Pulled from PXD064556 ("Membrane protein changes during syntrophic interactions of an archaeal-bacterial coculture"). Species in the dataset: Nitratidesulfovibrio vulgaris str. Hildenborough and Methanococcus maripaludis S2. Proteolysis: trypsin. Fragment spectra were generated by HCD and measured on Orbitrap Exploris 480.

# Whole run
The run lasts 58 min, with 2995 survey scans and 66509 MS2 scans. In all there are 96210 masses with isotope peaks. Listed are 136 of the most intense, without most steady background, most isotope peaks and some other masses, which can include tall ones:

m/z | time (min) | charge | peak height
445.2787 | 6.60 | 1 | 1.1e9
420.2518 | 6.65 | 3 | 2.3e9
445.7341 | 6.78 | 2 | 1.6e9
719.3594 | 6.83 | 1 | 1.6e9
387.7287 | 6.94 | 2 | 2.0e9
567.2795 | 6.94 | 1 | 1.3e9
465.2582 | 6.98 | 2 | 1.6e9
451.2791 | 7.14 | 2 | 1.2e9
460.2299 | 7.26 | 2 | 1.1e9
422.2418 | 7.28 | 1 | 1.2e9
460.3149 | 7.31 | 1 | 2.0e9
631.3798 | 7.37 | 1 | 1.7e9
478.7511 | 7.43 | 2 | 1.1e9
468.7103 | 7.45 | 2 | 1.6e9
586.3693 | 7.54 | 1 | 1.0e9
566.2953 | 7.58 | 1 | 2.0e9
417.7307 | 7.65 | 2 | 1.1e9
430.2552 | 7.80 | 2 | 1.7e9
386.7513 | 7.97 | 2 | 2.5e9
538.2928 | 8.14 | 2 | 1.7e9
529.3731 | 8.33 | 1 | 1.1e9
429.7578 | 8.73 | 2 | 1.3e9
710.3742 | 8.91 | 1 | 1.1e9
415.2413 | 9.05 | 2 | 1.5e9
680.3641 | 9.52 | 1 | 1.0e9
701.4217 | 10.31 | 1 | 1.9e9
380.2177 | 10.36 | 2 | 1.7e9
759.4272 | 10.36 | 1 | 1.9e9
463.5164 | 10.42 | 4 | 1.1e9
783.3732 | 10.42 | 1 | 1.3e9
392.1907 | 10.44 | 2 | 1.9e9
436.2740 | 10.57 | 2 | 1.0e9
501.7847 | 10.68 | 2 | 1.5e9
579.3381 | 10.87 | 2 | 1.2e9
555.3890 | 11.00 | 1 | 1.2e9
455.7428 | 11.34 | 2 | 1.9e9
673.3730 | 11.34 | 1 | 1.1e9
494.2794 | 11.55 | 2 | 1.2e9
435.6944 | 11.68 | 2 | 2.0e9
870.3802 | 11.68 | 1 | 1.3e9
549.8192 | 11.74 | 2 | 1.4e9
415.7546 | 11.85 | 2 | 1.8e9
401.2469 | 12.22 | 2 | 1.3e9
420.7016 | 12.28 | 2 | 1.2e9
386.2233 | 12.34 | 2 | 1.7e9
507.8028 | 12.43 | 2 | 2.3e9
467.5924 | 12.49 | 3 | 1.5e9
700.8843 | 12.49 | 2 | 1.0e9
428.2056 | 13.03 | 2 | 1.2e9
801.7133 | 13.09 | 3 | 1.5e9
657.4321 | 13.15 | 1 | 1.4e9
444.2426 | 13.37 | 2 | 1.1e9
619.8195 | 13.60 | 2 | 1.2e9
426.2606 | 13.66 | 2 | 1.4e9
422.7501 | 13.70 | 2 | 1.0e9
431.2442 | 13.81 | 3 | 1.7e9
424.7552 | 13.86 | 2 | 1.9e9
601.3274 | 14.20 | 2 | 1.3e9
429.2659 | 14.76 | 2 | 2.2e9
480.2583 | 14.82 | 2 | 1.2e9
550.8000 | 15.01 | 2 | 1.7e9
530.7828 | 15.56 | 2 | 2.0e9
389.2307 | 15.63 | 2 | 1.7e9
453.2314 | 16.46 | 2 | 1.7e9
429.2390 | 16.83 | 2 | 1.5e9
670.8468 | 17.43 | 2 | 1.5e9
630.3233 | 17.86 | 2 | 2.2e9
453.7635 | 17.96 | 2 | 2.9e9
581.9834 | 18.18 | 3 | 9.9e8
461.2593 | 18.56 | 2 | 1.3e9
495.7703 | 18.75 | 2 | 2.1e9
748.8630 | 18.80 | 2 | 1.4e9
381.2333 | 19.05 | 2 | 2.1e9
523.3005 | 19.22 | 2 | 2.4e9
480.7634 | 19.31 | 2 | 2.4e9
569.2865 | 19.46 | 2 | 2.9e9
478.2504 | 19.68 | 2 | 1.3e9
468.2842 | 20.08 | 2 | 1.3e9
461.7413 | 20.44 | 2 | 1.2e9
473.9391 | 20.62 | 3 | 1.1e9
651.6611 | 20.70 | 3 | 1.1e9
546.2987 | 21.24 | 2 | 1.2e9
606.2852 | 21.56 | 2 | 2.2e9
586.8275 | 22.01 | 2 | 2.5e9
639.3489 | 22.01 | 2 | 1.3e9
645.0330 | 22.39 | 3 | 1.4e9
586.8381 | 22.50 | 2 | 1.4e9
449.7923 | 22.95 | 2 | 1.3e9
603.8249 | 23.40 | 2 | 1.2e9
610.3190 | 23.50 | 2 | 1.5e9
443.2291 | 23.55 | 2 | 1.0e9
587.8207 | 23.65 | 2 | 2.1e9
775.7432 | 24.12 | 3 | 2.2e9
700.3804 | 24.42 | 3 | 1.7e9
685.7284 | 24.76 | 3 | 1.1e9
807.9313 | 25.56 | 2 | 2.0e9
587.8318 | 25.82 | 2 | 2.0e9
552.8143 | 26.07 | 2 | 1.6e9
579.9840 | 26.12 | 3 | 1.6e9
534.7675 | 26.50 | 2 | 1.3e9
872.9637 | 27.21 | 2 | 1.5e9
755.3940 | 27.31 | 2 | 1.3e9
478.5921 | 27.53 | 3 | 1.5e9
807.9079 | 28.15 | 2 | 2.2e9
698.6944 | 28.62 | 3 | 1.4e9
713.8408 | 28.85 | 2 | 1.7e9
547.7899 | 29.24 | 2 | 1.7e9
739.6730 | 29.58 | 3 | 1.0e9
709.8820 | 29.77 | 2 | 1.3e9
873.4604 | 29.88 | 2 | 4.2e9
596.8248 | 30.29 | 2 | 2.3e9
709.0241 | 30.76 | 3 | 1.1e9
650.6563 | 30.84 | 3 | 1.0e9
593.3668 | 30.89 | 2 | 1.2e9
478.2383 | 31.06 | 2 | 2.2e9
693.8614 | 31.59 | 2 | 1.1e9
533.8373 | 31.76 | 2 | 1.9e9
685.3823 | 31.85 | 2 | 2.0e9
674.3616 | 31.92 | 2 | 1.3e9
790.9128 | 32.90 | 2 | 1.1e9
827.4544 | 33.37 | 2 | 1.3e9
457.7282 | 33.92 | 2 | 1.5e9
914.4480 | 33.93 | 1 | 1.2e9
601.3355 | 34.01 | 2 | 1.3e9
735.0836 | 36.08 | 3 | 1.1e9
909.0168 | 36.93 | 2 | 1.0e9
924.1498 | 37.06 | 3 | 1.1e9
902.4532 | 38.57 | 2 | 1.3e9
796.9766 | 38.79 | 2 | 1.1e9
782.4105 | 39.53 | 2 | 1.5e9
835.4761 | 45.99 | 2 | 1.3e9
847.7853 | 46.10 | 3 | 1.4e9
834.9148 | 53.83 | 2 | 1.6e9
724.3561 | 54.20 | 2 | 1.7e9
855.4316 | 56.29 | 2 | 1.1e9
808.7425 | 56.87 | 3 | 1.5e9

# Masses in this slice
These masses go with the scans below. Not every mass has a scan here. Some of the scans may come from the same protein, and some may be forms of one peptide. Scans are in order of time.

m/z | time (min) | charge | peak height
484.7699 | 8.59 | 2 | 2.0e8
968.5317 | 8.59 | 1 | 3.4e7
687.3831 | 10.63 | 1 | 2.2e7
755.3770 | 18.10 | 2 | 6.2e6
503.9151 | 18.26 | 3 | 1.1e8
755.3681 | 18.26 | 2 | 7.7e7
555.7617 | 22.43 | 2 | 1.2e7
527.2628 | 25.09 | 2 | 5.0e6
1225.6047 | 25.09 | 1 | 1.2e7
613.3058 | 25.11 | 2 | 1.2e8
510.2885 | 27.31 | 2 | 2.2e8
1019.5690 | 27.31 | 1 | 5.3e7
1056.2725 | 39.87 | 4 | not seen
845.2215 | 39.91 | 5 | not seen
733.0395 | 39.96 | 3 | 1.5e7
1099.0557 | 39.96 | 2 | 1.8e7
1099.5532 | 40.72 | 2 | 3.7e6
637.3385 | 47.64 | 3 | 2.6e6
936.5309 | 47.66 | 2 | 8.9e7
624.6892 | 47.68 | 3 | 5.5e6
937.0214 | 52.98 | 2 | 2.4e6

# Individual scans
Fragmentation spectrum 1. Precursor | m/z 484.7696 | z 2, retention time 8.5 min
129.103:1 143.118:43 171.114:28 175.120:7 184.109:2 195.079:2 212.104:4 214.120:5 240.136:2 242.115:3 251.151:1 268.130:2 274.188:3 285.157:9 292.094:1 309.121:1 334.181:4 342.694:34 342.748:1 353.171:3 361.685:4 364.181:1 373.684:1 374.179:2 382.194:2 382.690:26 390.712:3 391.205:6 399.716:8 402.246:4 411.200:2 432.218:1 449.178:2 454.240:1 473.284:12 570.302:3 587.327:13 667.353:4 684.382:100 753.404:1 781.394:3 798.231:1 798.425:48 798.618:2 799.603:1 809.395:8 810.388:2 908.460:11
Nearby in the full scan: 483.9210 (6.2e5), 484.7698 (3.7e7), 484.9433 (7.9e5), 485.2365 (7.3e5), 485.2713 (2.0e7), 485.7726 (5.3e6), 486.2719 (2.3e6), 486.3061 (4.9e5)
Fragment ions: 175.120 y1 +R; 274.188 y2 +V; 402.246 y3 +Q; 473.284 y4 +A; 587.327 y5 +N; 684.382 y6 +P; 342.694 y6++; 798.425 y7 +N; 399.716 y7++; 171.114 b2 +AV; 285.157 b3 +N; 570.302 y5-NH3; 667.353 y6-NH3; 334.181 y6-NH3++; 781.394 y7-NH3; 391.205 y7-NH3++; 268.130 b3-NH3; 143.118 a2; 184.109 int NP-CO; 212.104 int NP; 214.120 int VN; 411.200 int PNAQ
Candidate: AVNPNAQVR, 0.99

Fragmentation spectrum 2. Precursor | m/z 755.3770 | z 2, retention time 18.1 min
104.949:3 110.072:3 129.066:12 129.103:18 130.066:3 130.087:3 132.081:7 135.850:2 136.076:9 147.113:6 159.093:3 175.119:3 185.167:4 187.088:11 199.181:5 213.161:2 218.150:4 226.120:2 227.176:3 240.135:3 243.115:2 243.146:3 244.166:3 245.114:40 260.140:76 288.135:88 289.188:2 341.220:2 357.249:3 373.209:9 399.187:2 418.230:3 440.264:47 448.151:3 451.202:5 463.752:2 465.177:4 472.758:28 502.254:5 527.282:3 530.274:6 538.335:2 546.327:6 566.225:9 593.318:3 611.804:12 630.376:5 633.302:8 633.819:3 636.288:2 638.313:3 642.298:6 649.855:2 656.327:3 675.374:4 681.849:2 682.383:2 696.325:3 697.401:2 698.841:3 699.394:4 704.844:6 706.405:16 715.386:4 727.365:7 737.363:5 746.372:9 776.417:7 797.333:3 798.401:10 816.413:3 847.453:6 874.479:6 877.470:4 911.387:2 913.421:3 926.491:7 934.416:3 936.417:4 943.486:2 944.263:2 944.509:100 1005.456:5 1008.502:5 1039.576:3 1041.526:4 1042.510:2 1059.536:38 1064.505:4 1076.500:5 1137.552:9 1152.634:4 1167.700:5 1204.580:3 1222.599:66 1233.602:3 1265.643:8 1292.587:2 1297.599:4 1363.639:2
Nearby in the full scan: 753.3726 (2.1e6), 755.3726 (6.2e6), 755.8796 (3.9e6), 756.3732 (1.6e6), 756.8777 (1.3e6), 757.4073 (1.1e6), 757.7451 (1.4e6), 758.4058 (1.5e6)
Fragment ions: 147.113 y1 +K; 218.150 y2 +A; 289.188 y3 +A; 418.230 y4 +E; 546.327 y5 +K; 675.374 y6 +E; 776.417 y7 +T; 847.453 y8 +A; 944.509 y9 +P; 472.758 y9++; 1059.536 y10 +D; 530.274 y10++; 1222.599 y11 +Y; 611.804 y11++; 704.844 y12++ +W; 288.135 b2 +TW; 451.202 b3 +Y; 566.225 b4 +D; 1292.587 b11; 129.103 y1-H2O; 130.087 y1-NH3; 926.491 y9-H2O; 463.752 y9-H2O++; 1041.526 y10-H2O; 1042.510 y10-NH3; 1204.580 y11-H2O; 696.325 y12-NH3++; 260.140 a2; 746.372 precursor-H2O++; 399.187 int PATE; 465.177 int WYD; 527.282 int PATEK; 656.327 int PATEKE; 136.076 immonium Y; 159.093 immonium W
Candidate: TWYDPATEKEAAK, 0.90

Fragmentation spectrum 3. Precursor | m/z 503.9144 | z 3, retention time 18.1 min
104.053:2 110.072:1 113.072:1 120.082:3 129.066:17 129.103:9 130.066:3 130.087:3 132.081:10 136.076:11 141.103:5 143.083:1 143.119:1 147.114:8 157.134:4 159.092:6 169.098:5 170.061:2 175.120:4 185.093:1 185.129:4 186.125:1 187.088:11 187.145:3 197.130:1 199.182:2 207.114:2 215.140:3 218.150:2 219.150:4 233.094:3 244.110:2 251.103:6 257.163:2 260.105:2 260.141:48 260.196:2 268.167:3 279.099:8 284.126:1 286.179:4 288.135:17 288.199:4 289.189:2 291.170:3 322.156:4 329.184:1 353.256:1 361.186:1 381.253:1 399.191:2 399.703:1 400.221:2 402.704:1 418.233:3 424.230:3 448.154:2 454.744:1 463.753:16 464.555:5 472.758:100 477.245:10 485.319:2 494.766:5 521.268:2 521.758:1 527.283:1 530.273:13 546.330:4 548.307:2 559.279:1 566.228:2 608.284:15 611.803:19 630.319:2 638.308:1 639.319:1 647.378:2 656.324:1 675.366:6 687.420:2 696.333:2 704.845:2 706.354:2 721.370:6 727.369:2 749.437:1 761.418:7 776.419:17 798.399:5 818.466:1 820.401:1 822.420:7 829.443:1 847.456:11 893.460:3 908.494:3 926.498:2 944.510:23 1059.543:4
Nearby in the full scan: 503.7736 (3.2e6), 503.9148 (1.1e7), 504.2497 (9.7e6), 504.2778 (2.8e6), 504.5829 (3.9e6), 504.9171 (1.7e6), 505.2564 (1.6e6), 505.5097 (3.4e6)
The same neutral mass as scan 2, in a different charge state and at about the same time. Recurring here: that scan's y7, y8, y9, y9++, y10, y10++, y11++ and y12++.
Fragment ions: 147.114 y1 +K; 218.150 y2 +A; 289.189 y3 +A; 418.233 y4 +E; 546.330 y5 +K; 675.366 y6 +E; 776.419 y7 +T; 847.456 y8 +A; 424.230 y8++; 944.510 y9 +P; 472.758 y9++; 1059.543 y10 +D; 530.273 y10++; 611.803 y11++ +Y; 704.845 y12++ +W; 288.135 b2 +TW; 566.228 b4 +YD; 129.103 y1-H2O; 130.087 y1-NH3; 400.221 y4-H2O; 329.184 y6-H2O++; 829.443 y8-H2O; 926.498 y9-H2O; 463.753 y9-H2O++; 521.268 y10-H2O++; 521.758 y10-NH3++; 696.333 y12-NH3++; 260.141 a2; 141.103 int PA-CO; 143.083 int AA; 169.098 int PA; 251.103 int YD-CO; 279.099 int YD; 284.126 int DPA; 399.191 int PATE; 527.283 int PATEK; 656.324 int PATEKE; 136.076 immonium Y; 159.092 immonium W
Candidate: TWYDPATEKEAAK, 0.99

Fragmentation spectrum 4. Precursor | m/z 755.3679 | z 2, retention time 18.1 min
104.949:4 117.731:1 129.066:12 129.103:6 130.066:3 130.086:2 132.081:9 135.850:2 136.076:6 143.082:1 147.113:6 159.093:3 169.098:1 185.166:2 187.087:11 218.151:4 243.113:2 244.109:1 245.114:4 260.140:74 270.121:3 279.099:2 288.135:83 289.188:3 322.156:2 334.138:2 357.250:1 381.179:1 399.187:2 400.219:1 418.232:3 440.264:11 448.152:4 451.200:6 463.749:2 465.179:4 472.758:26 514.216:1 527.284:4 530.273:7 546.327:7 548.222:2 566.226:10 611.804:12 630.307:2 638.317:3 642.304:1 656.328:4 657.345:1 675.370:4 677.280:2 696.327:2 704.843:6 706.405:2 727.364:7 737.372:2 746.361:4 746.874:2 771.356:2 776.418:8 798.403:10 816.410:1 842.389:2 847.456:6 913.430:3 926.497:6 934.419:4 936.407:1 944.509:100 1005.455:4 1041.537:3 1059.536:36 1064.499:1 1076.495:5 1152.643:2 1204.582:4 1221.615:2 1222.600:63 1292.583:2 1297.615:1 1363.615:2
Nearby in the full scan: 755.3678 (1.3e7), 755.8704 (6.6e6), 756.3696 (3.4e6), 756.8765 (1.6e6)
The same neutral mass as scan 3, in a different charge state and at about the same time. Recurring here: scan 3's y7, y8, y9, y9++, y10, y10++, y11++ and y12++.
Fragment ions: 147.113 y1 +K; 218.151 y2 +A; 289.188 y3 +A; 418.232 y4 +E; 546.327 y5 +K; 675.370 y6 +E; 776.418 y7 +T; 847.456 y8 +A; 944.509 y9 +P; 472.758 y9++; 1059.536 y10 +D; 530.273 y10++; 1222.600 y11 +Y; 611.804 y11++; 704.843 y12++ +W; 288.135 b2 +TW; 451.200 b3 +Y; 566.226 b4 +D; 1292.583 b11; 1363.615 b12 +A; 129.103 y1-H2O; 130.086 y1-NH3; 400.219 y4-H2O; 926.497 y9-H2O; 463.749 y9-H2O++; 1204.582 y11-H2O; 696.327 y12-NH3++; 548.222 b4-H2O; 260.140 a2; 746.361 precursor-H2O++; 143.082 int AA; 169.098 int PA; 279.099 int YD; 399.187 int PATE; 465.179 int WYD; 527.284 int PATEK; 656.328 int PATEKE; 136.076 immonium Y; 159.093 immonium W
Candidate: TWYDPATEKEAAK, 0.99

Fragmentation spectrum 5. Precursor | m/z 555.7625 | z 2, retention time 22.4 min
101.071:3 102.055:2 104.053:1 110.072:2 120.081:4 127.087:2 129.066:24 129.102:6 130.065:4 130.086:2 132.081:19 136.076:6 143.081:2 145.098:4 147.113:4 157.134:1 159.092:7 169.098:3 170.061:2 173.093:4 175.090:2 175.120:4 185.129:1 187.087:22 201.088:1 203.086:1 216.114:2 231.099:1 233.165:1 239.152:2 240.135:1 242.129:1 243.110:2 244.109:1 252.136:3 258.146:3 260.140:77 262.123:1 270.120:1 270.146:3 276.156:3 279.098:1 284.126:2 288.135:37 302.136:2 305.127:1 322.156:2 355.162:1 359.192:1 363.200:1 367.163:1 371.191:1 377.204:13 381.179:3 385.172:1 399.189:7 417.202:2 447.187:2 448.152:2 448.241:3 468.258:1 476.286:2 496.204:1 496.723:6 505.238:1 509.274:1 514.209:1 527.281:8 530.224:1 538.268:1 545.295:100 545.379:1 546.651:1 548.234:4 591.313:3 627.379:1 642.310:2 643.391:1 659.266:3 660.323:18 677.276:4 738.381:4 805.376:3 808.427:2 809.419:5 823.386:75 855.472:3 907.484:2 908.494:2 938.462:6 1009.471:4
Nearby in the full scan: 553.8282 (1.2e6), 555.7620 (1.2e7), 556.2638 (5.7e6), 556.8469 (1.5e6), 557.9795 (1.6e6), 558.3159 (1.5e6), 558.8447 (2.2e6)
Compared with scan 4, the neutral mass is about 399.21 Da lighter. Recurring here: scan 4's b2 and y1. Moved by the same mass: that scan's y6 to 276.156 (y2 here), y7 to 377.204 (y3 here), y8 to 448.241 (y4 here), y9 to 545.295 (y5 here), y10 to 660.323 (y6 here).
Fragment ions: 147.113 y1 +K; 276.156 y2 +E; 377.204 y3 +T; 448.241 y4 +A; 545.295 y5 +P; 660.323 y6 +D; 823.386 y7 +Y; 1009.471 y8 +W; 505.238 y8++; 288.135 b2 +TW; 129.102 y1-H2O; 130.086 y1-NH3; 258.146 y2-H2O; 359.192 y3-H2O; 216.114 y4-NH3++; 527.281 y5-H2O; 642.310 y6-H2O; 805.376 y7-H2O; 496.723 y8-NH3++; 260.140 a2; 145.098 int AT-CO; 169.098 int PA; 173.093 int AT; 231.099 int TE; 252.136 int PAT-H2O; 270.146 int PAT; 279.098 int YD; 284.126 int DPA; 302.136 int ATE; 385.172 int DPAT; 399.189 int PATE; 447.187 int YDPA; 102.055 immonium E; 136.076 immonium Y; 159.092 immonium W
Candidate: TWYDPATEK, 0.99

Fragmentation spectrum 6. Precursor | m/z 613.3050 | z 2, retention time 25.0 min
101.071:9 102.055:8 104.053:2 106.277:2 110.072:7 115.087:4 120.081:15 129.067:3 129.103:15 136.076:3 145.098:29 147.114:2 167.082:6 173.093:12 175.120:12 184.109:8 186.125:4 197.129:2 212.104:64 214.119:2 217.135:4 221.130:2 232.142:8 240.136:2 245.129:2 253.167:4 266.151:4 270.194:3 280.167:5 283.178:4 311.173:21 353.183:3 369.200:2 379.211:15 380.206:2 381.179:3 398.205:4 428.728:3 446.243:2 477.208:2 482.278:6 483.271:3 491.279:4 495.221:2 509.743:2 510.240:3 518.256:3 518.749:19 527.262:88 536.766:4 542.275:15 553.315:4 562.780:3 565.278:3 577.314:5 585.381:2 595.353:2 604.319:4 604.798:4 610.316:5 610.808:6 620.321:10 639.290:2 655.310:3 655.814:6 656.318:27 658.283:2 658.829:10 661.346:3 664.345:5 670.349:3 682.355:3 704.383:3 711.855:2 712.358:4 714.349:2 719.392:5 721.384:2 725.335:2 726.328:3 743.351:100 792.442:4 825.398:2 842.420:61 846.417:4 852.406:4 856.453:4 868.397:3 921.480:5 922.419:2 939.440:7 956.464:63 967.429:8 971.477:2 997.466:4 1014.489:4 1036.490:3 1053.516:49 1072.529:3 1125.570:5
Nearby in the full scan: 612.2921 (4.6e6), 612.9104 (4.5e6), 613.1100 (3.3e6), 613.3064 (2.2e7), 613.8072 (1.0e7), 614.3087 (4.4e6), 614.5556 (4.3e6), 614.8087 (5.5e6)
Fragment ions: 175.120 y1 +R; 232.142 y2 +G; 379.211 y3 +F; 542.275 y4 +Y; 656.318 y5 +N; 743.351 y6 +S; 842.420 y7 +V; 956.464 y8 +N; 1053.516 y9 +P; 527.262 y9++; 562.780 y10++ +A; 173.093 b2 +TA; 639.290 y5-NH3; 725.335 y6-H2O; 726.328 y6-NH3; 825.398 y7-NH3; 939.440 y8-NH3; 1036.490 y9-NH3; 518.256 y9-H2O++; 518.749 y9-NH3++; 145.098 a2; 184.109 int PN-CO; 186.125 int NV-CO; 212.104 int PN; 214.119 int NV; 311.173 int PNV; 398.205 int PNVS; 120.081 immonium F; 136.076 immonium Y
Candidate: TAPNVSNYFGR, 0.99

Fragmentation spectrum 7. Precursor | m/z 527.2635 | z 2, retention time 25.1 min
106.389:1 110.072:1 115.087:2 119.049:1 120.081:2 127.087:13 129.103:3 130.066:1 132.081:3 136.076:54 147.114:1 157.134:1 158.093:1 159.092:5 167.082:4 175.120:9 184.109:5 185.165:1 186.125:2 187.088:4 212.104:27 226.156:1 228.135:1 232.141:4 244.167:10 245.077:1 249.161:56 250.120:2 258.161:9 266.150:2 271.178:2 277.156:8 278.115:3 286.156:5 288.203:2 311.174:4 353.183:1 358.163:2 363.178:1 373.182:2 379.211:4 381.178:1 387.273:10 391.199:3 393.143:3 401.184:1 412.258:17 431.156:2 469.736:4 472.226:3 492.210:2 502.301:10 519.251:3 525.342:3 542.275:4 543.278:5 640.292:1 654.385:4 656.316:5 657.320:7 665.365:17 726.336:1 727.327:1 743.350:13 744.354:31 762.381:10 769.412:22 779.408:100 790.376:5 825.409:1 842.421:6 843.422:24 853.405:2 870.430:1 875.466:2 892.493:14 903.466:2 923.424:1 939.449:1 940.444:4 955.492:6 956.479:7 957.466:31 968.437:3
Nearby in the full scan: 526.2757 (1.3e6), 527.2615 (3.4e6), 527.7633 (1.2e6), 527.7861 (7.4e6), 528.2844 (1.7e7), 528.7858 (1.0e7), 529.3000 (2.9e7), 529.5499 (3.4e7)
Against scan 6, the neutral mass is about 172.08 Da lighter. The two peak together, so the shorter may have broken off the longer in the ion source. Recurring here: scan 6's y1, y2, y3, y4, y5, y6 and y7.
Fragment ions: 175.120 y1 +R; 232.141 y2 +G; 379.211 y3 +F; 542.275 y4 +Y; 656.316 y5 +N; 743.350 y6 +S; 842.421 y7 +V; 212.104 b2 +PN; 311.174 b3 +V; 158.093 y1-NH3; 381.178 b4-NH3; 184.109 a2; 120.081 immonium F; 136.076 immonium Y
Candidate: PNVSNYFGR, 0.98

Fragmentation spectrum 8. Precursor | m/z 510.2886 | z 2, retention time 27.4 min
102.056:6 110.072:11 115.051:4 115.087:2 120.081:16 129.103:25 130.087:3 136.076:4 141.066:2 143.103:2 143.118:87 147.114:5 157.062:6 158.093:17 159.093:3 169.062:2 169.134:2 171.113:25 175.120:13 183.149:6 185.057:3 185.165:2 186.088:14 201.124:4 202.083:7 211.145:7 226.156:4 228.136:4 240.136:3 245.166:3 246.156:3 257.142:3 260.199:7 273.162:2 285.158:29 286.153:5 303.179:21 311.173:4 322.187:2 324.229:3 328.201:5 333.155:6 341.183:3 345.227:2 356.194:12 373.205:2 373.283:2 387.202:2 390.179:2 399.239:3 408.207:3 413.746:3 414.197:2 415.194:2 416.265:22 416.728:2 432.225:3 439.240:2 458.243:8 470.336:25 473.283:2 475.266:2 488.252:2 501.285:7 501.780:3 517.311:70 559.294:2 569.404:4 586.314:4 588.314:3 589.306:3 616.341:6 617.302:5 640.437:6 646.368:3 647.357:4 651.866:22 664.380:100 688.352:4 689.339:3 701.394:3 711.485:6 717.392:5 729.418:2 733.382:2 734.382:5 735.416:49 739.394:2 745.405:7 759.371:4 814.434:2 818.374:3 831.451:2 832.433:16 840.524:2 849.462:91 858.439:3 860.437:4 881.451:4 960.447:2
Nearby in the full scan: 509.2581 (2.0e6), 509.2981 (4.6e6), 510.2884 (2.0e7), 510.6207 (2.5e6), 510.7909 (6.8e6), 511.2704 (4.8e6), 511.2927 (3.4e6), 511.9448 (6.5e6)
Fragment ions: 175.120 y1 +R; 246.156 y2 +A; 303.179 y3 +G; 416.265 y4 +L; 517.311 y5 +T; 664.380 y6 +F; 735.416 y7 +A; 849.462 y8 +N; 171.113 b2 +GI; 285.158 b3 +N; 356.194 b4 +A; 717.392 b7 +FTL; 158.093 y1-NH3; 286.153 y3-NH3; 399.239 y4-NH3; 646.368 y6-H2O; 647.357 y6-NH3; 831.451 y8-H2O; 832.433 y8-NH3; 143.118 a2; 328.201 a4; 501.285 precursor-H2O++; 186.088 int NA; 228.136 int IN; 333.155 int NAF; 120.081 immonium F
Candidate: GINAFTLGAR, 0.99

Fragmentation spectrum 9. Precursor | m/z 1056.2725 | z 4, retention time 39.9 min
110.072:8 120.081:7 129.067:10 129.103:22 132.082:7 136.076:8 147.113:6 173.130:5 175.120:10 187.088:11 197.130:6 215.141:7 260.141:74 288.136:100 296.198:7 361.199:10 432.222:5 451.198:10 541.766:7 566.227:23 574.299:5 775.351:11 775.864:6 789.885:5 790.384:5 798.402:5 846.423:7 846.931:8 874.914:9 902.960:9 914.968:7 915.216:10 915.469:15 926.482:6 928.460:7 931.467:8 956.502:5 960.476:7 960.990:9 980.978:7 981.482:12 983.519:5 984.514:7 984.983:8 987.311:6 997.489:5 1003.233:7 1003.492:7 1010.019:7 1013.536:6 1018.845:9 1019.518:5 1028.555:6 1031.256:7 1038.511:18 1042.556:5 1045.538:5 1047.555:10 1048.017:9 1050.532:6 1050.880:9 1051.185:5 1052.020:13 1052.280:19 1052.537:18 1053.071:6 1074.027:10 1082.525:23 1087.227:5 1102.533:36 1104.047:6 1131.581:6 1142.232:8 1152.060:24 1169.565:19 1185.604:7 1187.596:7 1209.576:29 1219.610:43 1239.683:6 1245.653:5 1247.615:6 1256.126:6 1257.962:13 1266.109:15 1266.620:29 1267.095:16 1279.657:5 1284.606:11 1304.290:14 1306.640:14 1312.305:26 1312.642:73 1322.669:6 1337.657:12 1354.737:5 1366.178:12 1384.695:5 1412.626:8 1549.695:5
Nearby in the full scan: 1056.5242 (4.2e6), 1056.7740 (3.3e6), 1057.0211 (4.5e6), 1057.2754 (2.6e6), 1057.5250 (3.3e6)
Relative to scan 2, the neutral mass is about 2712.32 Da heavier. Recurring here: that scan's b2, b3 and b4.
Fragment ions: 175.120 y1 +R; 432.222 y3 +QE; 574.299 y5 +AA; 928.460 y8 +PQE; 1082.525 y10 +PG; 541.766 y10++; 1169.565 y11 +S; 1284.606 y12 +D; 1412.626 y13 +Q; 1549.695 y14 +H; 775.351 y14++; 874.914 y16++ +AQ; 980.978 y18++ +VI; 1102.533 y21++ +GAD; 1152.060 y22++ +V; 1209.576 y23++ +D; 1266.109 y24++ +L; 1322.669 y25++ +L; 1366.178 y26++ +S; 1219.610 y35+++; 1257.962 y36+++ +D; 1312.305 y37+++ +Y; 288.136 b2 +TW; 451.198 b3 +Y; 566.227 b4 +D; 789.885 b14++; 846.423 b15++ +L; 902.960 b16++ +L; 960.476 b17++ +D; 1010.019 b18++ +V; 1038.511 b19++ +G; 1074.027 b20++ +A; 260.141 a2; 1052.020 precursor-NH3++++; 129.067 int GA; 110.072 immonium H; 136.076 immonium Y; 790.384 b14++ isotope; 846.931 b15++ isotope; 981.482 y18++ isotope; 1052.280 precursor-NH3++++ isotope; 1052.537 precursor-NH3++++ 2nd isotope; 1266.620 y24++ isotope; 1312.642 y37+++ isotope
Candidate: TWYDPATEKEAAKSLLDVGADVIAQHQDSPGPQEAAQER, 0.99

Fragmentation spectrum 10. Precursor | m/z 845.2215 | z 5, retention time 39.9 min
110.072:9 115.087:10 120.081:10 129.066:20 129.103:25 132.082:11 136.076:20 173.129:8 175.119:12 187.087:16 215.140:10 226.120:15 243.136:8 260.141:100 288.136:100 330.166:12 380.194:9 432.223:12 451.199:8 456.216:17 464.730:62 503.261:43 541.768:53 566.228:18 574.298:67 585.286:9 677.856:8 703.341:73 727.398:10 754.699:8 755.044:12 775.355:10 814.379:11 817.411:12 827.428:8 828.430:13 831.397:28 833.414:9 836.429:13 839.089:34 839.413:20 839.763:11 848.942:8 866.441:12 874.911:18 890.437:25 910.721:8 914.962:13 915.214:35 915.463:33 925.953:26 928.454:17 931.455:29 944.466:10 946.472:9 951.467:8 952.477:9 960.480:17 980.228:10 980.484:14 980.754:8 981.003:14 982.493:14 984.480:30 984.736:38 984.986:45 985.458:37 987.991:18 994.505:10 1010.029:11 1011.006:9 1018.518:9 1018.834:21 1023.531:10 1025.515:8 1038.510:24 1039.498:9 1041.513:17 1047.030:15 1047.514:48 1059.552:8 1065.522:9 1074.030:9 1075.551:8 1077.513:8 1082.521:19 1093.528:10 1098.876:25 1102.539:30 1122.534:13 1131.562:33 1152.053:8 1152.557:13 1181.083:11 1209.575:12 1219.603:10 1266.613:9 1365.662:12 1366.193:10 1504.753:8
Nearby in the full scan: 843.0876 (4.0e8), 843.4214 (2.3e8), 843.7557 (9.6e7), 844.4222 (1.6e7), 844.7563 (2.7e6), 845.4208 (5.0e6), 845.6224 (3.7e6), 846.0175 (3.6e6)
Same neutral mass as scan 9, at another charge and at about the same time. The peaks in common include that scan's y10++, y14++, y16++, y21++, y22++, y23++, y26++ and y35+++.
Fragment ions: 175.119 y1 +R; 432.223 y3 +QE; 503.261 y4 +A; 574.298 y5 +A; 703.341 y6 +E; 831.397 y7 +Q; 928.454 y8 +P; 464.730 y8++; 985.458 y9 +G; 1082.521 y10 +P; 541.768 y10++; 585.286 y11++ +S; 775.355 y14++ +HQD; 874.911 y16++ +AQ; 931.455 y17++ +I; 1102.539 y21++; 1152.053 y22++ +V; 1209.575 y23++ +D; 1366.193 y26++ +SLL; 1219.603 y35+++; 288.136 b2 +TW; 451.199 b3 +Y; 566.228 b4 +D; 960.480 b17++; 1010.029 b18++ +V; 1038.510 b19++ +G; 1074.030 b20++ +A; 1131.562 b21++ +D; 754.699 b21+++; 1181.083 b22++ +V; 1018.518 b28+++; 1047.514 b29+++ +S; 1098.876 b31+++ +PG; 814.379 y7-NH3; 456.216 y8-NH3++; 1152.557 y11-NH3; 1093.528 y21-H2O++; 951.467 b17-H2O++; 1065.522 b20-NH3++; 1122.534 b21-H2O++; 260.141 a2; 129.066 int GA; 226.120 int PQ; 380.194 int PGPQ; 110.072 immonium H; 136.076 immonium Y
Candidate: TWYDPATEKEAAKSLLDVGADVIAQHQDSPGPQEAAQER, 0.99

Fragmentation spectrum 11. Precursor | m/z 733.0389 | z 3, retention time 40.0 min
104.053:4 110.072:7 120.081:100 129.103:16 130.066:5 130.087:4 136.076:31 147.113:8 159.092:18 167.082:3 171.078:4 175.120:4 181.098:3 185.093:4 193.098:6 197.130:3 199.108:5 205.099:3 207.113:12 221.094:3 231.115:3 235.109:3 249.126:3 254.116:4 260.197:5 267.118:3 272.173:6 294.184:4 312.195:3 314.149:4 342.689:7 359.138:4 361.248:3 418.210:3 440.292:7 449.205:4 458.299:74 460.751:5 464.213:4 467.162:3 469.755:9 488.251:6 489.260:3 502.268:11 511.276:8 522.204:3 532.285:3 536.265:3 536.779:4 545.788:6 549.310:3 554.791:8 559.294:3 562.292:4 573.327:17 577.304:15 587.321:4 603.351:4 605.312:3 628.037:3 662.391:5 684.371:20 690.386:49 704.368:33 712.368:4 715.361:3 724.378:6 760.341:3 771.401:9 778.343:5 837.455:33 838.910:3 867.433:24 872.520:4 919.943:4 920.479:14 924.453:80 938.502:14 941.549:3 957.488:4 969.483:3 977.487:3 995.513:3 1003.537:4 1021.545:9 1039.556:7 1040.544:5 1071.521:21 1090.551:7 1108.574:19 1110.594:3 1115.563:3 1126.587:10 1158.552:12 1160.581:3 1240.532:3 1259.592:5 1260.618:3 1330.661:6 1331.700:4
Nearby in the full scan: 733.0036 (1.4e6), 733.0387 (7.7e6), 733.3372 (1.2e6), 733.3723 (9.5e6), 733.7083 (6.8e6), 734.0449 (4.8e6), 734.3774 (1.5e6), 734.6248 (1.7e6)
Fragment ions: 147.113 y1 +K; 260.197 y2 +I; 361.248 y3 +T; 458.299 y4 +P; 573.327 y5 +D; 704.368 y6 +M; 867.433 y7 +Y; 924.453 y8 +G; 1071.521 y9 +F; 536.265 y9++; 1158.552 y10 +S; 1259.592 y11 +T; 464.213 b4; 577.304 b5 +I; 690.386 b6 +I; 837.455 b7 +F; 938.502 b8 +T; 469.755 b8++; 1039.556 b9 +T; 1126.587 b10 +S; 129.103 y1-H2O; 130.087 y1-NH3; 440.292 y4-H2O; 559.294 b5-H2O; 460.751 b8-H2O++; 1021.545 b9-H2O; 511.276 b9-H2O++; 1108.574 b10-H2O; 554.791 b10-H2O++; 662.391 a6; 181.098 int PT-H2O; 193.098 int GY-CO; 199.108 int PT; 205.099 int FG; 207.113 int SF-CO; 221.094 int GY; 231.115 int FT-H2O; 235.109 int SF; 249.126 int FT; 294.184 int PTI-H2O; 312.195 int PTI; 449.205 int GYDI; 467.162 int GYMD; 104.053 immonium M; 120.081 immonium F; 136.076 immonium Y
Candidate: KGYDIIFTTSFGYMDPTIK, 0.99

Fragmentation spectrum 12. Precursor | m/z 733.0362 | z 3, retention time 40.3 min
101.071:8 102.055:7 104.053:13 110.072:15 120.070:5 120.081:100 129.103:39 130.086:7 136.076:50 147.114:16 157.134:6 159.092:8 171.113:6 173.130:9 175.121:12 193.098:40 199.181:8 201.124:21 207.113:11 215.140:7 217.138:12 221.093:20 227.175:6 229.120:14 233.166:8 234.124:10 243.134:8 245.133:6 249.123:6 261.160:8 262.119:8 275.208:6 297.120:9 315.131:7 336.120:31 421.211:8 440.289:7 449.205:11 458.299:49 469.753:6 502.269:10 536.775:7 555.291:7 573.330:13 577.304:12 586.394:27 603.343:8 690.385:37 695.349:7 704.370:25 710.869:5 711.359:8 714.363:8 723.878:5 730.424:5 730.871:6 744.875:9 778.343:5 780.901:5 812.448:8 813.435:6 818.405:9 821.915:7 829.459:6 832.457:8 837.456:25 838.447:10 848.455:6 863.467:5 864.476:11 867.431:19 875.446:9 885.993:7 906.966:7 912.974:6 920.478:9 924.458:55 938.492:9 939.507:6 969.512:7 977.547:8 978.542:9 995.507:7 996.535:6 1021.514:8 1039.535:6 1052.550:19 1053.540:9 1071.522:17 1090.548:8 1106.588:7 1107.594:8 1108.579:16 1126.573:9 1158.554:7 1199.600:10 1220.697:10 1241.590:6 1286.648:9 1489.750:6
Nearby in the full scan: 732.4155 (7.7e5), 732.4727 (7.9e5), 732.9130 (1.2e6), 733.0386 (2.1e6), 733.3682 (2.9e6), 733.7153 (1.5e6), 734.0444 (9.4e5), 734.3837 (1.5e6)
Same precursor as scan 11 and at about the same time. Recurring here: scan 11's y1, y4, y5, y6, y7, y8, y9 and y10.
Fragment ions: 147.114 y1 +K; 458.299 y4 +PTI; 573.330 y5 +D; 704.370 y6 +M; 867.431 y7 +Y; 924.458 y8 +G; 1071.522 y9 +F; 1158.554 y10 +S; 577.304 b5; 690.385 b6 +I; 837.456 b7 +F; 938.492 b8 +T; 469.753 b8++; 1039.535 b9 +T; 1126.573 b10 +S; 129.103 y1-H2O; 130.086 y1-NH3; 440.289 y4-H2O; 1241.590 y11-H2O; 920.478 b8-H2O; 1108.579 b10-H2O; 193.098 int GY-CO; 199.181 int II-CO; 201.124 int DI-CO; 215.140 int TI; 221.093 int GY; 227.175 int II; 229.120 int DI; 233.166 int IF-CO; 249.123 int FT; 261.160 int IF; 336.120 int GYD; 449.205 int GYDI; 104.053 immonium M; 120.081 immonium F; 136.076 immonium Y
Candidate: KGYDIIFTTSFGYMDPTIK, 0.99

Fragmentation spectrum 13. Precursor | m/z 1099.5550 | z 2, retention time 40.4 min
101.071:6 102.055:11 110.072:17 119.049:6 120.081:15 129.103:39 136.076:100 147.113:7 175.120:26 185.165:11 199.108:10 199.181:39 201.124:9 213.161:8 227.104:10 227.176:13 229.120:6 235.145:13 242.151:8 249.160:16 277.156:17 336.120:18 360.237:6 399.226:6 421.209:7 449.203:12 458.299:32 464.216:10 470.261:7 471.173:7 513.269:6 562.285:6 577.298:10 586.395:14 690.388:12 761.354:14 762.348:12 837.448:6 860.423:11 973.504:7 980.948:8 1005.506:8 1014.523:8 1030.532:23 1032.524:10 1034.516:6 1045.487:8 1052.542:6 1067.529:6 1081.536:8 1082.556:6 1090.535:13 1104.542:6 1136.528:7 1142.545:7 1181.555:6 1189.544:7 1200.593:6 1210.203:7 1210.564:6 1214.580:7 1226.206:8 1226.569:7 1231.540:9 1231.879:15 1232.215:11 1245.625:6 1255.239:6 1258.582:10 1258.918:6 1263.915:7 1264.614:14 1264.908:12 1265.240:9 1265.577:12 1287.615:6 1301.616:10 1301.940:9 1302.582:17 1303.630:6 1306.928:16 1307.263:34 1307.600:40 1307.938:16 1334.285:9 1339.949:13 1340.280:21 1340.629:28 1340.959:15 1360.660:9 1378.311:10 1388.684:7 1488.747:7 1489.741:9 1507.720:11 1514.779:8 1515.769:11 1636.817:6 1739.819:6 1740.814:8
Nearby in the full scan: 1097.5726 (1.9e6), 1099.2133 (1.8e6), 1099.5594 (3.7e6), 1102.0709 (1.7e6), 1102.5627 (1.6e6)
Fragment ions: 147.113 y1 +K; 458.299 y4 +PTI; 1360.660 y12; 1507.720 y13 +F; 464.216 b4; 577.298 b5 +I; 690.388 b6 +I; 837.448 b7 +F; 1739.819 b15; 129.103 y1-H2O; 1090.535 precursor-NH3++; 120.081 immonium F; 136.076 immonium Y; 1740.814 b15 isotope
Candidate: KGYDIIFTTSFGYMDPTIK picked at isotope +1, 0.75

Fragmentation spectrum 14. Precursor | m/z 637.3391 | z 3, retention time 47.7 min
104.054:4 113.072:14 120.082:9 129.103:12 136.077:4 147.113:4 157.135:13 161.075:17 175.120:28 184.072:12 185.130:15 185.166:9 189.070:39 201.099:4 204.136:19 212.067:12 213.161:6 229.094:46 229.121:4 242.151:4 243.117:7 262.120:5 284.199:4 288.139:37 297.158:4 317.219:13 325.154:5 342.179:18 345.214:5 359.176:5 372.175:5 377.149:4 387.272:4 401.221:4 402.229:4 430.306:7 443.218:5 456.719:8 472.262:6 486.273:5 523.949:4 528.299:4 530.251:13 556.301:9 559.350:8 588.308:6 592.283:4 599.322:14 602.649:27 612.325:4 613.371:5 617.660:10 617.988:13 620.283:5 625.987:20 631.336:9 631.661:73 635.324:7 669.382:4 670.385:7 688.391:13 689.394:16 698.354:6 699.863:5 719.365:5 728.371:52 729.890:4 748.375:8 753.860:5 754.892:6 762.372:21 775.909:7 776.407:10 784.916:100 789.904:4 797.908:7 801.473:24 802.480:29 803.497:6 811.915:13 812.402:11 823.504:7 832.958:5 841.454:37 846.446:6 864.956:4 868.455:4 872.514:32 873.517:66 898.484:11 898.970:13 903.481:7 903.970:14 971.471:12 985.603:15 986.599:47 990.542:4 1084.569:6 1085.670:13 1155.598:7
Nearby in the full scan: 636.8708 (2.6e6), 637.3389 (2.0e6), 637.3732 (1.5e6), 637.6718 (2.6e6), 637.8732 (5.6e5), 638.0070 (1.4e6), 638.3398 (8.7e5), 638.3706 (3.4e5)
Fragment ions: none
Candidate: unknown

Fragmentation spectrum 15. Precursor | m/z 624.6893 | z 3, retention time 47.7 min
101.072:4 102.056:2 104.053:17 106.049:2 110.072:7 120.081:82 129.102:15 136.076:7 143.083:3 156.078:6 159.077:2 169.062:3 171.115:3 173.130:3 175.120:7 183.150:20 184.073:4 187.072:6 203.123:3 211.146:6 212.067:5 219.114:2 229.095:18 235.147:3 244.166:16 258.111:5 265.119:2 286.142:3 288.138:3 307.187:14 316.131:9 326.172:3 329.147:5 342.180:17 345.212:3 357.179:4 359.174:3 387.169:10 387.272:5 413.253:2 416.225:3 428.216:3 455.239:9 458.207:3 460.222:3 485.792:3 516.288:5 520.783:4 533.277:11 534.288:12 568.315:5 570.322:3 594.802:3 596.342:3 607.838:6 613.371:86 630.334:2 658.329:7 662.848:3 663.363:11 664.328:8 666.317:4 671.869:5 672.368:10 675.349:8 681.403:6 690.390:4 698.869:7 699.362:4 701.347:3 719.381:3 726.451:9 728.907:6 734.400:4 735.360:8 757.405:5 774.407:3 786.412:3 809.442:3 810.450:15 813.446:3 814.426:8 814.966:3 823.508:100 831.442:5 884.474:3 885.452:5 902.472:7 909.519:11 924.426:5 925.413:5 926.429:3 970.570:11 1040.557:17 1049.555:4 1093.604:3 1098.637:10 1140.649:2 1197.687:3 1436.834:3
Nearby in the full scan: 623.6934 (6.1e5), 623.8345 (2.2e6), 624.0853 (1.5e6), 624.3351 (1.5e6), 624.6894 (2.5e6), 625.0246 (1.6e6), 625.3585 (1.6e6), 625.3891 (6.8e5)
Fragment ions: 175.120 y1 +R; 387.272 y3 +VI; 613.371 y5 +PE; 307.187 y5++; 726.451 y6 +I; 823.508 y7 +P; 970.570 y8 +F; 485.792 y8++; 1098.637 y10 +GA; 1197.687 y11 +V; 229.095 b2 +NN; 342.180 b3 +I; 675.349 b6 +LGY; 774.407 b7 +V; 831.442 b8 +G; 902.472 b9 +A; 1049.555 b10 +F; 596.342 y5-NH3; 671.869 y12-H2O++; 672.368 y12-NH3++; 212.067 b2-NH3; 658.329 b6-NH3; 814.426 b8-NH3; 884.474 b9-H2O; 885.452 b9-NH3; 171.115 int LG; 183.150 int PI-CO; 211.146 int PI; 219.114 int AF; 326.172 int PEV; 102.056 immonium E; 120.081 immonium F; 136.076 immonium Y
Candidate: NNILGYVGAFPIPEVIR, 0.99
Further peaks fit a co-eluting peptide: EGFAAADAVMVELLGGGKH (3+), giving 156.078 y1; 187.072 b2; 455.239 y5; 681.403 y7; 810.450 y8; 909.519 y9; 1040.557 y10

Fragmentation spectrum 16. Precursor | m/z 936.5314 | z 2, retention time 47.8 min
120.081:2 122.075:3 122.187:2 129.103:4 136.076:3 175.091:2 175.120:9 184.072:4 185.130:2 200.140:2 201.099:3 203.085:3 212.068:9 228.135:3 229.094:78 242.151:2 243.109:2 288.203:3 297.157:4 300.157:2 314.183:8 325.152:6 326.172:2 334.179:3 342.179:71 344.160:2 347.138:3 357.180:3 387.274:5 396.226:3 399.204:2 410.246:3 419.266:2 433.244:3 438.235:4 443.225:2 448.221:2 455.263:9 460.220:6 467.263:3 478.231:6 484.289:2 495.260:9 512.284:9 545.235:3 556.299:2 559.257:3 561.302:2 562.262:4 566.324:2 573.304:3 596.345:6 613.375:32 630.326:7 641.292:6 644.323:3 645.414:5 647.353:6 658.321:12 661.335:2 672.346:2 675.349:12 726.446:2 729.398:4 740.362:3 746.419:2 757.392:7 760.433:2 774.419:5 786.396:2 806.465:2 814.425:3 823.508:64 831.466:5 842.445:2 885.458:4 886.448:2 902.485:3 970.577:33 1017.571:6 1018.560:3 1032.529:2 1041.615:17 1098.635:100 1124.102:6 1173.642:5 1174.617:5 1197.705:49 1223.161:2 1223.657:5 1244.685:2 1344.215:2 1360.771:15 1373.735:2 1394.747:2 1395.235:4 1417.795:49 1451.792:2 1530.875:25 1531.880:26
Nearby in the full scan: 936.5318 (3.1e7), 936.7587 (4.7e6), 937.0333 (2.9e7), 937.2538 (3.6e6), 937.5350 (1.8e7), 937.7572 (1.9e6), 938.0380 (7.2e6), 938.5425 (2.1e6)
The same neutral mass as scan 15, in a different charge state and at about the same time. Shared peaks include that scan's b9, y1, y3, y5, y7, y8, y10 and y11.
Fragment ions: 175.120 y1 +R; 288.203 y2 +I; 387.274 y3 +V; 613.375 y5 +PE; 823.508 y7 +PI; 970.577 y8 +F; 1041.615 y9 +A; 1098.635 y10 +G; 1197.705 y11 +V; 1360.771 y12 +Y; 1417.795 y13 +G; 1530.875 y14 +L; 229.094 b2 +NN; 342.179 b3 +I; 455.263 b4 +L; 512.284 b5 +G; 675.349 b6 +Y; 774.419 b7 +V; 902.485 b9 +GA; 596.345 y5-NH3; 212.068 b2-NH3; 325.152 b3-NH3; 438.235 b4-NH3; 495.260 b5-NH3; 658.321 b6-NH3; 757.392 b7-NH3; 885.458 b9-NH3; 1032.529 b10-NH3; 201.099 a2; 314.183 a3; 484.289 a5; 647.353 a6; 746.419 a7; 200.140 int NI-CO; 228.135 int NI; 326.172 int PEV; 334.179 int LGY; 433.244 int LGYV; 120.081 immonium F; 136.076 immonium Y; 1531.880 y14 isotope
Candidate: NNILGYVGAFPIPEVIR, 0.99

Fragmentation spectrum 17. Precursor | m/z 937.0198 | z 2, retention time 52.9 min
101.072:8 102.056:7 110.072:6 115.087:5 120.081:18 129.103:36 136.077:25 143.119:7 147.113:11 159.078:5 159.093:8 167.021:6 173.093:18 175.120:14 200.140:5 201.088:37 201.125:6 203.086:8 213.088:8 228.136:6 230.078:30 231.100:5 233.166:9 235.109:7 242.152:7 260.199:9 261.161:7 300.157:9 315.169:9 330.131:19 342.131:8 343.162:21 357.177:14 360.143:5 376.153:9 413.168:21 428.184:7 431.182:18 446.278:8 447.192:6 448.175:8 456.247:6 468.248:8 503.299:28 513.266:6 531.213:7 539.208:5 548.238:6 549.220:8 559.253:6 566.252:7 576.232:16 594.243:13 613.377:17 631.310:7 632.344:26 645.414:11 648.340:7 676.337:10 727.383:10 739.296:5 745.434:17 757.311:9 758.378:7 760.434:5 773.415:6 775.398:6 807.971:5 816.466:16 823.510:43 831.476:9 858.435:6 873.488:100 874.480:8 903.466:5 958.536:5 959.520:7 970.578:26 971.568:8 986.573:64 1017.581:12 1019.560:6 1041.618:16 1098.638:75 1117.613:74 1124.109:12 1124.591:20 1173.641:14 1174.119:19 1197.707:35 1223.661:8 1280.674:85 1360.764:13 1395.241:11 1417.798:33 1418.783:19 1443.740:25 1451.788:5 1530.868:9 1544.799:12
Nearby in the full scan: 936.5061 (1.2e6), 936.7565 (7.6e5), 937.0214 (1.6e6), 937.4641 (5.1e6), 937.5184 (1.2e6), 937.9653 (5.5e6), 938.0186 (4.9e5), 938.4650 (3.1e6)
Compared with scan 16, this peptide measures about 0.98 Da heavier. The peaks in common include scan 16's y7, y8, y9, y10, y11, y12, y13 and y14. Moved by the same mass: that scan's b2 to 230.078, b3 to 343.162, b4 to 456.247, b5 to 513.266, b6 to 676.337.
Fragment ions: 175.120 y1 +R; 613.377 y5; 823.510 y7 +PI; 970.578 y8 +F; 1041.618 y9 +A; 1098.638 y10 +G; 1197.707 y11 +V; 1360.764 y12 +Y; 1417.798 y13 +G; 1530.868 y14 +L; 230.078 b2 +N[Deamidated]N; 343.162 b3 +I; 456.247 b4 +L; 513.266 b5 +G; 676.337 b6 +Y; 775.398 b7 +V; 903.466 b9 +GA; 758.378 b7-NH3; 315.169 a3; 648.340 a6; 228.136 int VGA; 102.056 immonium E; 120.081 immonium F; 136.077 immonium Y
Candidate: N[Deamidated]NILGYVGAFPIPEVIR, 0.50; or NN[Deamidated]ILGYVGAFPIPEVIR, 0.50
Localization is not certain.

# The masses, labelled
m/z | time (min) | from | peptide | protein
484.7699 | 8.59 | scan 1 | AVNPNAQVR | Membrane protein, Bmp family (Q72D62)
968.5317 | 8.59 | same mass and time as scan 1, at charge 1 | AVNPNAQVR | Membrane protein, Bmp family (Q72D62)
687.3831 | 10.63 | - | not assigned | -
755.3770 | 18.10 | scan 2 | TWYDPATEKEAAK | Membrane protein, Bmp family (Q72D62)
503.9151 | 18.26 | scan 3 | TWYDPATEKEAAK | Membrane protein, Bmp family (Q72D62)
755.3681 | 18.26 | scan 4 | TWYDPATEKEAAK | Membrane protein, Bmp family (Q72D62)
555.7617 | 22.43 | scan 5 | TWYDPATEK | Membrane protein, Bmp family (Q72D62)
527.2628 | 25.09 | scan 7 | PNVSNYFGR | Membrane protein, Bmp family (Q72D62)
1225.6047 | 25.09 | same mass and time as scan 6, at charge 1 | TAPNVSNYFGR | Membrane protein, Bmp family (Q72D62)
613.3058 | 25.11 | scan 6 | TAPNVSNYFGR | Membrane protein, Bmp family (Q72D62)
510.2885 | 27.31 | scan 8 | GINAFTLGAR | Membrane protein, Bmp family (Q72D62)
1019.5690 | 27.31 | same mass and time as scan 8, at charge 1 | GINAFTLGAR | Membrane protein, Bmp family (Q72D62)
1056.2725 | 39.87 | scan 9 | TWYDPATEKEAAKSLLDVGADVIAQHQDSPGPQEAAQER | Membrane protein, Bmp family (Q72D62)
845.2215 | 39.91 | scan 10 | TWYDPATEKEAAKSLLDVGADVIAQHQDSPGPQEAAQER | Membrane protein, Bmp family (Q72D62)
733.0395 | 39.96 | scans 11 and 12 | KGYDIIFTTSFGYMDPTIK | Membrane protein, Bmp family (Q72D62)
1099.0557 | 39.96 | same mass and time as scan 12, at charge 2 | KGYDIIFTTSFGYMDPTIK | Membrane protein, Bmp family (Q72D62)
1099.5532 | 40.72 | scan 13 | KGYDIIFTTSFGYMDPTIK picked at isotope +1 (uncertain) | Membrane protein, Bmp family (Q72D62), if the peptide is right
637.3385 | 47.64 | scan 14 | not assigned | -
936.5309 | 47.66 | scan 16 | NNILGYVGAFPIPEVIR | Membrane protein, Bmp family (Q72D62)
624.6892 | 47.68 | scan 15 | NNILGYVGAFPIPEVIR | Membrane protein, Bmp family (Q72D62)
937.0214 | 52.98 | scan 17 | N[Deamidated]NILGYVGAFPIPEVIR (site uncertain) | Membrane protein, Bmp family (Q72D62)

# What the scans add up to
- Scans 1, 2, 3, 4, 5, 6, 7, 8, 9, 10, 11, 12, 15, 16 and 17: 9 peptides of Membrane protein, Bmp family (DVU_1067, Q72D62, Nitratidesulfovibrio vulgaris). These scans cover residues 111-129, 147-157, 175-210 and 216-254 of its 382 residues. Scan 13 may belong here too.